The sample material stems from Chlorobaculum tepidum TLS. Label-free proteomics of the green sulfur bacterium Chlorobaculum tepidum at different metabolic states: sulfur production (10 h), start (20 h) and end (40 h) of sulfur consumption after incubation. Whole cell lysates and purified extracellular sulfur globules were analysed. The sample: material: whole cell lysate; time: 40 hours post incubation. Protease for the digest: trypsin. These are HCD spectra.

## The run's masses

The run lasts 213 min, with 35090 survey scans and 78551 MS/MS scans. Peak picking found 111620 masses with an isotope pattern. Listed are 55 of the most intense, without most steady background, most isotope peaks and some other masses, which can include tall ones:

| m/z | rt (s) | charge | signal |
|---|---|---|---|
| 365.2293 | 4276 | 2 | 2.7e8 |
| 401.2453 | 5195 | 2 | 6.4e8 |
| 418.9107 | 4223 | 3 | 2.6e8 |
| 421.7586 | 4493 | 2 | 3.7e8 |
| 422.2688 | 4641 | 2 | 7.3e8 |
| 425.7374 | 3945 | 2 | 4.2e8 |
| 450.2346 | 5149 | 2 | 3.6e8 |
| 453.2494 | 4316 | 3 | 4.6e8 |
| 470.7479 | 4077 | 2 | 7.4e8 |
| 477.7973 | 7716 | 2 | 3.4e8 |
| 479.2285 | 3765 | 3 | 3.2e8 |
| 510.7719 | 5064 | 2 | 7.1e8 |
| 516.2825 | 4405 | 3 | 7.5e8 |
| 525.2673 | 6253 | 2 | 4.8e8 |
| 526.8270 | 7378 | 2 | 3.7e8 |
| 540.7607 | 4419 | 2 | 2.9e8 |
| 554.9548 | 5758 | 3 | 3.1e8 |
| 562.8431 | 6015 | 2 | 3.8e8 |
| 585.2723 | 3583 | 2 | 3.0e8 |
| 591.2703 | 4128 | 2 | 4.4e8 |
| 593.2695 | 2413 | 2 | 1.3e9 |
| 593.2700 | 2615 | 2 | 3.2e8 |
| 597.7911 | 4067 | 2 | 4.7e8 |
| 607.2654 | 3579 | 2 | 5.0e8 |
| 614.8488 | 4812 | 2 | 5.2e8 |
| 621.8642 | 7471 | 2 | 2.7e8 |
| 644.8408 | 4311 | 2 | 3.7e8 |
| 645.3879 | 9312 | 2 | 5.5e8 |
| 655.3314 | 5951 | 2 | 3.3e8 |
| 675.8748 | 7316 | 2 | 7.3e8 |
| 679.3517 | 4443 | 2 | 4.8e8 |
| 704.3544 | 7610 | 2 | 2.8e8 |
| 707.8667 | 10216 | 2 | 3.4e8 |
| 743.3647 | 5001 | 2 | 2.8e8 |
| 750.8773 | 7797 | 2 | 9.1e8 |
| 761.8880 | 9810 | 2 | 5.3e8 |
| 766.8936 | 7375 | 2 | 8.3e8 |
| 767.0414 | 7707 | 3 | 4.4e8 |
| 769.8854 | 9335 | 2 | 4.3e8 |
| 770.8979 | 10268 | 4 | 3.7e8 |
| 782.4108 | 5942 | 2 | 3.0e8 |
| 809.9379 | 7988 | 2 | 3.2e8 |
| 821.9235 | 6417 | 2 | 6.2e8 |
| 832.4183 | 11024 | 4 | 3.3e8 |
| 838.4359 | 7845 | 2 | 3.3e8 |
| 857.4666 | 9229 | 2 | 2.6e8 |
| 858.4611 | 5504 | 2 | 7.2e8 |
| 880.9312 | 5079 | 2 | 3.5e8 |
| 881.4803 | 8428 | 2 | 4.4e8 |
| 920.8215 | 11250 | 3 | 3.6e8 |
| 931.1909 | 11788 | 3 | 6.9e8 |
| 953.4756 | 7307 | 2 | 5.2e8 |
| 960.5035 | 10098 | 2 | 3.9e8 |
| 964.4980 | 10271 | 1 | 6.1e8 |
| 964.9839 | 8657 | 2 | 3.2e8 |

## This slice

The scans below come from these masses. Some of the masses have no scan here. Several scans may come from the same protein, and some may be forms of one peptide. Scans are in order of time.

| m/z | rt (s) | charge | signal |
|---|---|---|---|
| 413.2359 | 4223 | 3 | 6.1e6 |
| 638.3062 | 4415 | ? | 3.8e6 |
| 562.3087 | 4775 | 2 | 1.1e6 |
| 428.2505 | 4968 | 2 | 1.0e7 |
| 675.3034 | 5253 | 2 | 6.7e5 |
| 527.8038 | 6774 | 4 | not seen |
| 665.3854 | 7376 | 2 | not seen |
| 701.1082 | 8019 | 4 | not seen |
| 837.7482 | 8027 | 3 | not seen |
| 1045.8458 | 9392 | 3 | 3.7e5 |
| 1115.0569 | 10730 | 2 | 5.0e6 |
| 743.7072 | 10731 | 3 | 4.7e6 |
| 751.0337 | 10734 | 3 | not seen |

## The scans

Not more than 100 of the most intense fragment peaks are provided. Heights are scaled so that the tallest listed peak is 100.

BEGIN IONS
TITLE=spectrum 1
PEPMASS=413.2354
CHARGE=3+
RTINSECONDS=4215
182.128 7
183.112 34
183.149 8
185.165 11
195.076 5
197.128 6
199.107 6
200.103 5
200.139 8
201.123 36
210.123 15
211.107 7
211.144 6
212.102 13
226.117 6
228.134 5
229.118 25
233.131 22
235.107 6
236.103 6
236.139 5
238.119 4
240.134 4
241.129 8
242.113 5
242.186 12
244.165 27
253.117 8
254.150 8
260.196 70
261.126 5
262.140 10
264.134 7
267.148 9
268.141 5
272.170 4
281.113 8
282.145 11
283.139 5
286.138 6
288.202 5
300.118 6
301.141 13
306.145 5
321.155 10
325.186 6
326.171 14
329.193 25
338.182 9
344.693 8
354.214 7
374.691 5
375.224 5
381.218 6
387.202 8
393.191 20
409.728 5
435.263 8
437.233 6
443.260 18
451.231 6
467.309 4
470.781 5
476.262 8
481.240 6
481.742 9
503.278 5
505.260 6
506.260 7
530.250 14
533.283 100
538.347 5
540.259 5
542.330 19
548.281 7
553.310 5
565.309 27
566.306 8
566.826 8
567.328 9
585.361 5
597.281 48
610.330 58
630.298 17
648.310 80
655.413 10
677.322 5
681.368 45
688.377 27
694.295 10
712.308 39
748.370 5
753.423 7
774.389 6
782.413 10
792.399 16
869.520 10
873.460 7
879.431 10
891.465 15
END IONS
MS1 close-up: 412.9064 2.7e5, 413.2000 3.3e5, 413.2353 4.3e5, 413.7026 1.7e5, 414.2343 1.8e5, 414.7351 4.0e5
Match: none found
Several fragments fit a peptide of similar m/z: LDGFAM[Oxidation]R, charge 2, m/z 413.20; its peaks: 229.118 -> b2; 286.138 -> b3; 393.191 -> y3; 540.259 -> y4; 597.281 -> y5; 712.308 -> y6

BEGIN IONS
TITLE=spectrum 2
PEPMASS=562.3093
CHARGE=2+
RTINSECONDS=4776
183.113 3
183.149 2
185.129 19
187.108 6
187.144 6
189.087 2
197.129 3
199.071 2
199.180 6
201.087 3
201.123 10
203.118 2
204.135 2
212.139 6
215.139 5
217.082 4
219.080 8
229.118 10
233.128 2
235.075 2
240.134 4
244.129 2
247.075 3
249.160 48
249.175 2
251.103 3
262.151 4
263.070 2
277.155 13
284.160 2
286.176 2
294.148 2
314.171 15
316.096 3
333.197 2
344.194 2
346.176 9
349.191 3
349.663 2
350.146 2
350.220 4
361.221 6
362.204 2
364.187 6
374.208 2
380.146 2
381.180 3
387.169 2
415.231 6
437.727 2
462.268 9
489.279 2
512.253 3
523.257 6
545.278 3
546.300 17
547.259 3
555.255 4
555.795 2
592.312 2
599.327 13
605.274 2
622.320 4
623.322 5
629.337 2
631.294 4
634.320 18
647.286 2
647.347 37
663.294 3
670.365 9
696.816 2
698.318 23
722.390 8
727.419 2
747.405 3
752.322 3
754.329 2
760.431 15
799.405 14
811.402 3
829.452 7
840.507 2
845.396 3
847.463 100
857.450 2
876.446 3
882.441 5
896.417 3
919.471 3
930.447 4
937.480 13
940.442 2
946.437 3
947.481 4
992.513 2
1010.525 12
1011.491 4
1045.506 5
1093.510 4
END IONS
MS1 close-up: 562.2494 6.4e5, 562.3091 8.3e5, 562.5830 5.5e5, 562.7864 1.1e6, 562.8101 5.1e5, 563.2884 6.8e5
Match: LYSLTGQSVR (almost certain, 99%)
Source protein: Apolipoprotein N-acyltransferase (lnt, Q8KCC4)
Peaks accounted for: 183.113 -> SL-H2O internal; 187.108 -> SV internal; 187.144 -> LT-CO internal; 197.129 -> LT-H2O internal; 201.123 -> SL internal; 215.139 -> LT internal; 249.160 -> a2; 251.103 -> YS internal; 277.155 -> b2; 344.194 -> y3-NH3; 346.176 -> b3-H2O; 361.221 -> y3; 364.187 -> b3; 415.231 -> y8-H2O^2; 489.279 -> y4; 546.300 -> y5; 629.337 -> y6-H2O; 647.347 -> y6; 760.431 -> y7; 829.452 -> y8-H2O; 847.463 -> y8; 992.513 -> y9-H2O; 1010.525 -> y9
Apparently also in the isolation window: IDMSEYM[Oxidation]EAHTVSR, charge 3, m/z 562.25; its peaks: 229.118 -> b2; 262.151 -> y2; 462.268 -> y4; 599.327 -> y5; 670.365 -> y6; 799.405 -> y7; 946.437 -> y8

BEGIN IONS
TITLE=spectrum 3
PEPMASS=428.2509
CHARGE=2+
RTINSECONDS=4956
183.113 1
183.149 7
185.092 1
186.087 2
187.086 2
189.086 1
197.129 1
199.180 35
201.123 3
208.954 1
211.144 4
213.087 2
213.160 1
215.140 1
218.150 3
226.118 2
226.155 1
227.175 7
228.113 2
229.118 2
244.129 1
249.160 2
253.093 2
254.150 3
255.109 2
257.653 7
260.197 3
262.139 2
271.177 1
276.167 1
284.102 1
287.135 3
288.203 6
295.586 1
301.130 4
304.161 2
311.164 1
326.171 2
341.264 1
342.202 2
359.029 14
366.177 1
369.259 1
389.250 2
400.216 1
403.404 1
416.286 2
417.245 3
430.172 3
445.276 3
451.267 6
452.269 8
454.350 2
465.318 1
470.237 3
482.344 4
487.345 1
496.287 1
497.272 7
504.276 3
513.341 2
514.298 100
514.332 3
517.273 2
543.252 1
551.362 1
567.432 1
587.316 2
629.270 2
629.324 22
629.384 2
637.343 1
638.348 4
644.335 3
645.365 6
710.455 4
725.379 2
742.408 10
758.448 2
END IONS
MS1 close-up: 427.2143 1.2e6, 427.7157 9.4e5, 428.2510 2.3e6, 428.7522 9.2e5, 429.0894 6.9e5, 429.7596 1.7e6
Match: ILDPIER (almost certain, 99%)
Source protein: Uncharacterized protein (CT2280, Q8KA88)
Peaks accounted for: 183.149 -> PI-CO internal; 185.092 -> DP-CO internal; 199.180 -> a2; 201.123 -> LD-CO internal; 211.144 -> PI internal; 213.087 -> DP internal; 227.175 -> b2; 229.118 -> LD internal; 257.653 -> y4^2; 287.135 -> y2-NH3; 304.161 -> y2; 326.171 -> LDP internal; 342.202 -> b3; 400.216 -> y3-NH3; 417.245 -> y3; 496.287 -> y4-H2O; 497.272 -> y4-NH3; 514.298 -> y4; 629.324 -> y5; 725.379 -> y6-NH3; 742.408 -> y6
Apparently also in the isolation window: YHEIPKPGVLK, charge 3, m/z 427.58; its peaks: 260.197 -> y2; 301.130 -> b2; 416.286 -> y4; 430.172 -> b3; 513.341 -> y5; 543.252 -> b4

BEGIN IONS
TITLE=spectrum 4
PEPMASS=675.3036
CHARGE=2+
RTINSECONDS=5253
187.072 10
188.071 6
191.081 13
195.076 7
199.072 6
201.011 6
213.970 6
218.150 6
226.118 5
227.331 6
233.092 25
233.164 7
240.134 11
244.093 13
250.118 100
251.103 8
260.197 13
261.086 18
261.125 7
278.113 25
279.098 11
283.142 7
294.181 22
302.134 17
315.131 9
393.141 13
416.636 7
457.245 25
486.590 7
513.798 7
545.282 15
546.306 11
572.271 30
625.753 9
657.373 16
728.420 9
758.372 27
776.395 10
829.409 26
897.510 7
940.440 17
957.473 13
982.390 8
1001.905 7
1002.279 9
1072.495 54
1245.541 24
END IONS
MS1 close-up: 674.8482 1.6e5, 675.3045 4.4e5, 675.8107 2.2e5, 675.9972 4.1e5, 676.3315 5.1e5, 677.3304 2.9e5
Match: NYDQASVDYFK (almost certain, 99%)
Source protein: Uncharacterized protein (CT2280, Q8KA88)
Peaks accounted for: 244.093 -> DQ internal; 250.118 -> a2; 251.103 -> YD-CO internal; 261.086 -> b2-NH3; 278.113 -> b2; 279.098 -> YD internal; 294.181 -> y2; 302.134 -> SVD internal; 315.131 -> DQA internal; 393.141 -> b3; 457.245 -> y3; 572.271 -> y4; 758.372 -> y6; 829.409 -> y7; 940.440 -> y8-NH3; 957.473 -> y8; 1072.495 -> y9

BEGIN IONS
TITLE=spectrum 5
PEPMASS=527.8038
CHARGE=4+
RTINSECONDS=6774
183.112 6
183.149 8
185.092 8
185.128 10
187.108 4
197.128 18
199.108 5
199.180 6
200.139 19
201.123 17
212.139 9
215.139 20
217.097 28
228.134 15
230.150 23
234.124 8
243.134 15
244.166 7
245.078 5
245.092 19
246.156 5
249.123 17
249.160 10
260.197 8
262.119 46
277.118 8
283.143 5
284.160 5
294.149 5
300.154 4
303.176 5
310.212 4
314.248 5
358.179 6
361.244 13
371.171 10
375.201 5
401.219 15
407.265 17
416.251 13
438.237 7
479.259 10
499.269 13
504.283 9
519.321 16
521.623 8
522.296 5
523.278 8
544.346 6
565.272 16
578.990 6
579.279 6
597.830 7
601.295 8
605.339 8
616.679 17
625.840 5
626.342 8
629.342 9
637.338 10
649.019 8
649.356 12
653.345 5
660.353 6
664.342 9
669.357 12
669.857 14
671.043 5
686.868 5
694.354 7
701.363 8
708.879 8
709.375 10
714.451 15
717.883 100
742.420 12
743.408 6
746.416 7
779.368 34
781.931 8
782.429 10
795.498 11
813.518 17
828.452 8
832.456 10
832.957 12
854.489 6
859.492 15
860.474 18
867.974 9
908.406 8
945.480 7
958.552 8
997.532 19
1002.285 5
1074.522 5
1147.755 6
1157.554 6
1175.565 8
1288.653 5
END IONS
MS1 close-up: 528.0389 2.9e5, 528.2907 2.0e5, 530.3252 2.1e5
Match: no reliable match

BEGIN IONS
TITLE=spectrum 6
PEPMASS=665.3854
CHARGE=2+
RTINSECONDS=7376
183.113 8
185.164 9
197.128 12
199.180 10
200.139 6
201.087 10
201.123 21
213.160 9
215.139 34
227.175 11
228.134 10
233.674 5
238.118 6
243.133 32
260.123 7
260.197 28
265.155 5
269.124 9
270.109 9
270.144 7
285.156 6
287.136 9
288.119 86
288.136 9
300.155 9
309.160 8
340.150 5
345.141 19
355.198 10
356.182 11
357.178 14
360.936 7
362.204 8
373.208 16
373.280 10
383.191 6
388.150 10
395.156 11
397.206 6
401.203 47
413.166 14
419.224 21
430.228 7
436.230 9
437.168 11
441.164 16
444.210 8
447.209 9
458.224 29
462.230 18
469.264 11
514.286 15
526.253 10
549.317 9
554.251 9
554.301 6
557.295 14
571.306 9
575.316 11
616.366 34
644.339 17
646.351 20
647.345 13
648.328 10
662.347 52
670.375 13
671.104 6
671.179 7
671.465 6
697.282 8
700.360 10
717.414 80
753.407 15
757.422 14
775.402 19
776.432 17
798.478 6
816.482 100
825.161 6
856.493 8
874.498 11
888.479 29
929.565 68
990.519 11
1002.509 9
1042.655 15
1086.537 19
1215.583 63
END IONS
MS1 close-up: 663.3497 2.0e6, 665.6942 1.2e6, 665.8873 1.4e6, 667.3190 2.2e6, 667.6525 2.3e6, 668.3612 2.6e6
Match: SAELLVTGGEIIK (almost certain, 99%)
Source protein: Uncharacterized protein (CT2280, Q8KA88)
Peaks accounted for: 260.123 -> a3; 260.197 -> y2; 270.109 -> b3-H2O; 288.119 -> b3; 300.155 -> GEI internal; 345.141 -> TGGE internal; 357.178 -> GGEI internal; 373.208 -> a4; 373.280 -> y3; 383.191 -> b4-H2O; 401.203 -> b4; 514.286 -> b5; 616.366 -> y6; 717.414 -> y7; 753.407 -> b8-H2O; 798.478 -> y8-H2O; 816.482 -> y8; 929.565 -> y9; 1042.655 -> y10

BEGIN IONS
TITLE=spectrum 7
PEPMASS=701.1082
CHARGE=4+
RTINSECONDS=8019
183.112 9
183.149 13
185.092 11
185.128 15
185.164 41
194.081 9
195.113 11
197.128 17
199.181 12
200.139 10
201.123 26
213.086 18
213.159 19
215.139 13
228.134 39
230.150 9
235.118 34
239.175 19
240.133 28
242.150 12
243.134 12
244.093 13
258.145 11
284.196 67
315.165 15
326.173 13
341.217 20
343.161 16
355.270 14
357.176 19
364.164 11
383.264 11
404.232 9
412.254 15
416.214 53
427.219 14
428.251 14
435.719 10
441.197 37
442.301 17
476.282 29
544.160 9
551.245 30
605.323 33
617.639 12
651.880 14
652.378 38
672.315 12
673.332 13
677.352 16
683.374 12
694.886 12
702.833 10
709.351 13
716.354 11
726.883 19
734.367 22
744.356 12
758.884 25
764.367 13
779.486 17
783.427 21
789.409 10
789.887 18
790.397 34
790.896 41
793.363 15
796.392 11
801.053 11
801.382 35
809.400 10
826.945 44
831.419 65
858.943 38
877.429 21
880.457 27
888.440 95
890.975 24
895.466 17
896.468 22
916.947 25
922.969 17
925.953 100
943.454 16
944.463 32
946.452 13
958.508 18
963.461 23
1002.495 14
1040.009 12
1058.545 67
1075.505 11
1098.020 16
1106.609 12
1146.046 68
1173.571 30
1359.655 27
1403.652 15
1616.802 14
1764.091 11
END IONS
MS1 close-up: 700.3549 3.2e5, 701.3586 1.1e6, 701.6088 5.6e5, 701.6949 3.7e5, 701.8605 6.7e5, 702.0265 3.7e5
Match: VALVQPDIDPHEKWDGLGPEETLSR (almost certain, 98%)
Source protein: Apolipoprotein N-acyltransferase (lnt, Q8KCC4)
Peaks accounted for: 228.134 -> GLG internal; 284.196 -> b3; 326.173 -> PDI internal; 341.217 -> LVQ internal; 343.161 -> DGLG internal; 355.270 -> a4; 364.164 -> PHE internal; 383.264 -> b4; 412.254 -> ALVQ internal; 416.214 -> y7^2; 435.719 -> y8-H2O^2; 441.197 -> PDID internal; 476.282 -> y4; 605.323 -> y5; 617.639 -> y16^3; 716.354 -> y6-H2O; 734.367 -> y6; 764.367 -> y20^3; 793.363 -> PHEKWD internal; 831.419 -> y7; 877.429 -> y15^2; 888.440 -> y8; 916.947 -> y16-H2O^2; 925.953 -> y16^2; 1040.009 -> y18^2; 1058.545 -> y10; 1146.046 -> y20^2; 1173.571 -> y11; 1359.655 -> y12; 1616.802 -> y14

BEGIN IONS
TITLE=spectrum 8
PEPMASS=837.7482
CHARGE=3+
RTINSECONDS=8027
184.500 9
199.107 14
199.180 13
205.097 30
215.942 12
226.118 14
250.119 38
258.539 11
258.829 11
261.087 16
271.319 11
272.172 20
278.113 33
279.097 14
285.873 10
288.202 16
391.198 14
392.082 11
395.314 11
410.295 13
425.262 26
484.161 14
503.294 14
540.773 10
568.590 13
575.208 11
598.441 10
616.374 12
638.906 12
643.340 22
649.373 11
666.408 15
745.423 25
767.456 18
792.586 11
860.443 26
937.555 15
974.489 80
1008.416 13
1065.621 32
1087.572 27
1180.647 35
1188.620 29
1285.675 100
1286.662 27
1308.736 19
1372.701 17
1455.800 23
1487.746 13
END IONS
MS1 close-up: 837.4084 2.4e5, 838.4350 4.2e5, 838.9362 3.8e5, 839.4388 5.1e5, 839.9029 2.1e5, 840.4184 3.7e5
Match: NYDQASVDYFKDQVATQIHIR (almost certain, 99%)
Source protein: Uncharacterized protein (CT2280, Q8KA88)
Peaks accounted for: 250.119 -> a2; 261.087 -> b2-NH3; 278.113 -> b2; 288.202 -> y2; 425.262 -> y3; 575.208 -> b5-NH3; 649.373 -> y5-NH3; 666.408 -> y5; 767.456 -> y6; 937.555 -> y8; 1065.621 -> y9; 1180.647 -> y10; 1308.736 -> y11; 1455.800 -> y12
Apparently also in the isolation window: FGVSPTINDELSAGLR, charge 2, m/z 838.44; its peaks: 205.097 -> b2; 391.198 -> b4; 503.294 -> y5; 616.374 -> y6; 745.423 -> y7; 860.443 -> y8; 974.489 -> y9; 1087.572 -> y10; 1188.620 -> y11; 1285.675 -> y12; 1372.701 -> y13

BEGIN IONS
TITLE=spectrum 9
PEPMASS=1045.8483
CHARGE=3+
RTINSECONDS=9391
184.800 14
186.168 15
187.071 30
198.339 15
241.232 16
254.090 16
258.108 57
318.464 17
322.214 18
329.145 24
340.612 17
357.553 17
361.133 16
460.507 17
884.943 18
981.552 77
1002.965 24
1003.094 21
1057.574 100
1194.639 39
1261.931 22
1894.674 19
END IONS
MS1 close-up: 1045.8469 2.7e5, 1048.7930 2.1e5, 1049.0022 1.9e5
Match: GEAVAASGAEYAAYNASMLLHPAGGPVQIYR picked at isotope +1 (about even, 45%); or GEAVAASGAEYAAYN[Deamidated]ASMLLHPAGGPVQIYR (less likely, 10%)
Source protein: Apolipoprotein N-acyltransferase (lnt, Q8KCC4), if the peptide is right
Peaks accounted for (top candidate): 187.071 -> b2; 258.108 -> b3; 1057.574 -> y10; 1194.639 -> y11

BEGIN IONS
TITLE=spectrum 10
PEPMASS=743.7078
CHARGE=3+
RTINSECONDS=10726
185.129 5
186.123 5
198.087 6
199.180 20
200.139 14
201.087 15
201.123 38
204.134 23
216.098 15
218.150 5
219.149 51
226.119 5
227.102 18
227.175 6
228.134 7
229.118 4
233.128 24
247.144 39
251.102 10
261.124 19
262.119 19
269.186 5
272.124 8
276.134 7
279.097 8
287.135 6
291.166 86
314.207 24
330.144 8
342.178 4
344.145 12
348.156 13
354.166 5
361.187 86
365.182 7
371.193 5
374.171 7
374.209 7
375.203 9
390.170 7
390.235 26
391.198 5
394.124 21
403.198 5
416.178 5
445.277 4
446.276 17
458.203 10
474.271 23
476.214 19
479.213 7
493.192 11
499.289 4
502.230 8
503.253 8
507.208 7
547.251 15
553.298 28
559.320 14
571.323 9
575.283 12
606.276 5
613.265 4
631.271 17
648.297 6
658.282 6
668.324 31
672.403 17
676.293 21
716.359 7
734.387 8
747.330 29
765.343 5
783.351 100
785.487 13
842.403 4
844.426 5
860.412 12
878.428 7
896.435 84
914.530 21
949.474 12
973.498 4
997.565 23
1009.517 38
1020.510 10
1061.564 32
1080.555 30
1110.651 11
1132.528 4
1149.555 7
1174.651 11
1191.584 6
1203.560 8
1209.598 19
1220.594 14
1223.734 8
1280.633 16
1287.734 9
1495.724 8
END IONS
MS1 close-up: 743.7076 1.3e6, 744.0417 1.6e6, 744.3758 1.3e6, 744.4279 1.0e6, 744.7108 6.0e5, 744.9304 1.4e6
Match: VFNLPYSQAEALIDDYVSGK (almost certain, 99%)
Source protein: Uncharacterized protein (CT2280, Q8KA88)
Peaks accounted for: 185.129 -> AL internal; 186.123 -> y2-H2O; 198.087 -> SQ-H2O internal; 199.180 -> LI-CO internal; 200.139 -> NL-CO internal; 201.087 -> AE internal; 204.134 -> y2; 216.098 -> SQ internal; 219.149 -> a2; 227.175 -> LI internal; 228.134 -> NL internal; 229.118 -> ID internal; 233.128 -> PY-CO internal; 247.144 -> b2; 251.102 -> YS internal; 261.124 -> PY internal; 262.119 -> FN internal; 272.124 -> AEA internal; 279.097 -> DY internal; 287.135 -> SQA internal; 291.166 -> y3; 330.144 -> PYS-H2O internal; 344.145 -> IDD internal; 348.156 -> PYS internal; 361.187 -> b3; 374.209 -> LPY internal; 375.203 -> FNL internal; 390.235 -> y4; 394.124 -> DDY internal; 416.178 -> SQAE internal; 446.276 -> a4; 474.271 -> b4; 476.214 -> PYSQ internal; 493.192 -> DDYV internal; 507.208 -> IDDY internal; 547.251 -> PYSQA internal; 553.298 -> y5; 571.323 -> b5; 668.324 -> y6; 676.293 -> PYSQAE internal; 734.387 -> b6; 765.343 -> y7-H2O; 783.351 -> y7; 878.428 -> y16^2; 896.435 -> y8; 949.474 -> b8; 1009.517 -> y9; 1020.510 -> b9; 1080.555 -> y10; 1132.528 -> b10-NH3; 1149.555 -> b10; 1191.584 -> y11-H2O; 1203.560 -> b11-NH3; 1209.598 -> y11; 1220.594 -> b11; 1280.633 -> y12; 1495.724 -> y14
Apparently also in the isolation window: TVLIM[Oxidation]ELINNIAK, charge 2, m/z 744.43; its peaks: 201.123 -> b2; 218.150 -> y2; 314.207 -> b3; 445.277 -> y4; 559.320 -> y5; 672.403 -> y6; 785.487 -> y7; 914.530 -> y8; 1061.564 -> y9; 1174.651 -> y10; 1287.734 -> y11

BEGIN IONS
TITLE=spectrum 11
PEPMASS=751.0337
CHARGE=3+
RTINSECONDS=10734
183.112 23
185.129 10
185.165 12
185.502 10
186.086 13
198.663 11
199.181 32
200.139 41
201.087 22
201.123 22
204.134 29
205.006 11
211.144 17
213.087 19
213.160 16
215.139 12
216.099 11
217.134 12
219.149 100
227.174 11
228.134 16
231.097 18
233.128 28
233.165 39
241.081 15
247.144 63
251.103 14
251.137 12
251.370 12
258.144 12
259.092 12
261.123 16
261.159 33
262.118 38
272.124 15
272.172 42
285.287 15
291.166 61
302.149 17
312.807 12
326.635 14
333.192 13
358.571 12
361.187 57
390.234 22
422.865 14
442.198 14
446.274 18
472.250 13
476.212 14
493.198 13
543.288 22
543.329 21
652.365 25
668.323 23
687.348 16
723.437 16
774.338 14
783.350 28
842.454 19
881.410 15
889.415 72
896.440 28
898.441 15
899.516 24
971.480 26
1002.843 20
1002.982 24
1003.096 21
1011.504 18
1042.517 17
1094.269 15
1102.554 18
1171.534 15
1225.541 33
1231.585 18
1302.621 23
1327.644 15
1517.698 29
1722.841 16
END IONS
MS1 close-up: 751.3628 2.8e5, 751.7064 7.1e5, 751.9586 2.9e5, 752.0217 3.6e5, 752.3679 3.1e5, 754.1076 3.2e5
Compared with scan 10, the neutral mass is about 21.98 Da heavier. Shared peaks include scan 10's b2, b3, y2, y3, y4, y6, y7 and y8. Moved by the same mass, divided by the ion's charge: scan 10's b10 to 1171.534, y11 to 1231.585, y12 to 1302.621, y14 to 1517.698, y16^2 to 889.415.
Match: VFNLPYSQAEALIDDYVSGK, carrying a sodium ion in place of a proton (+21.982 Da) at an undetermined site (highly likely, 90%)
Source protein: Uncharacterized protein (CT2280, Q8KA88)
Peaks accounted for: 204.134 -> y2; 219.149 -> a2; 247.144 -> b2; 291.166 -> y3; 333.192 -> a3; 361.187 -> b3; 390.234 -> y4; 476.212 -> PYSQ internal; 668.323 -> y6; 783.350 -> y7; 889.415 -> y16^2; 896.440 -> y8; 1002.982 -> y18^2; 1171.534 -> b10; 1225.541 -> b11-NH3; 1231.585 -> y11; 1302.621 -> y12; 1517.698 -> y14

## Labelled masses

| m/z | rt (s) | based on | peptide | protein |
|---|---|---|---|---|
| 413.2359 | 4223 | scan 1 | unlabelled | - |
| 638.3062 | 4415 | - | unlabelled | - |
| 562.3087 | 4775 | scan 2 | LYSLTGQSVR | lnt |
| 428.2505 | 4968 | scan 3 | ILDPIER | Uncharacterized protein (Q8KA88) |
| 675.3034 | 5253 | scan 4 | NYDQASVDYFK | Uncharacterized protein (Q8KA88) |
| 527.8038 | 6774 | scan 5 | unlabelled | - |
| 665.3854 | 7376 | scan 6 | SAELLVTGGEIIK | Uncharacterized protein (Q8KA88) |
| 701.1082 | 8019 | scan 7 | VALVQPDIDPHEKWDGLGPEETLSR | lnt |
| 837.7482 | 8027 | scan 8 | NYDQASVDYFKDQVATQIHIR | Uncharacterized protein (Q8KA88) |
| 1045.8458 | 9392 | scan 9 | GEAVAASGAEYAAYNASMLLHPAGGPVQIYR picked at isotope +1 (only a guess) | lnt, if the peptide is right |
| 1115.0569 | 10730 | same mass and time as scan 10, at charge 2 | VFNLPYSQAEALIDDYVSGK | Uncharacterized protein (Q8KA88) |
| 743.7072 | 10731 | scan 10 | VFNLPYSQAEALIDDYVSGK | Uncharacterized protein (Q8KA88) |
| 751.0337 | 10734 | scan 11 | VFNLPYSQAEALIDDYVSGK + a sodium ion in place of a proton (+21.982 Da) (site open) | Uncharacterized protein (Q8KA88) |

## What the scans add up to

- Scans 2 and 7: 2 peptides of Apolipoprotein N-acyltransferase (lnt, Q8KCC4). These scans cover residues 229-263 of its 533 residues. Scan 9 may belong here too.
- Scans 3, 4, 6, 8, 10 and 11: 5 peptides of Uncharacterized protein (CT2280, Q8KA88). These scans cover residues 24-30, 37-77 and 80-92 of its 109 residues.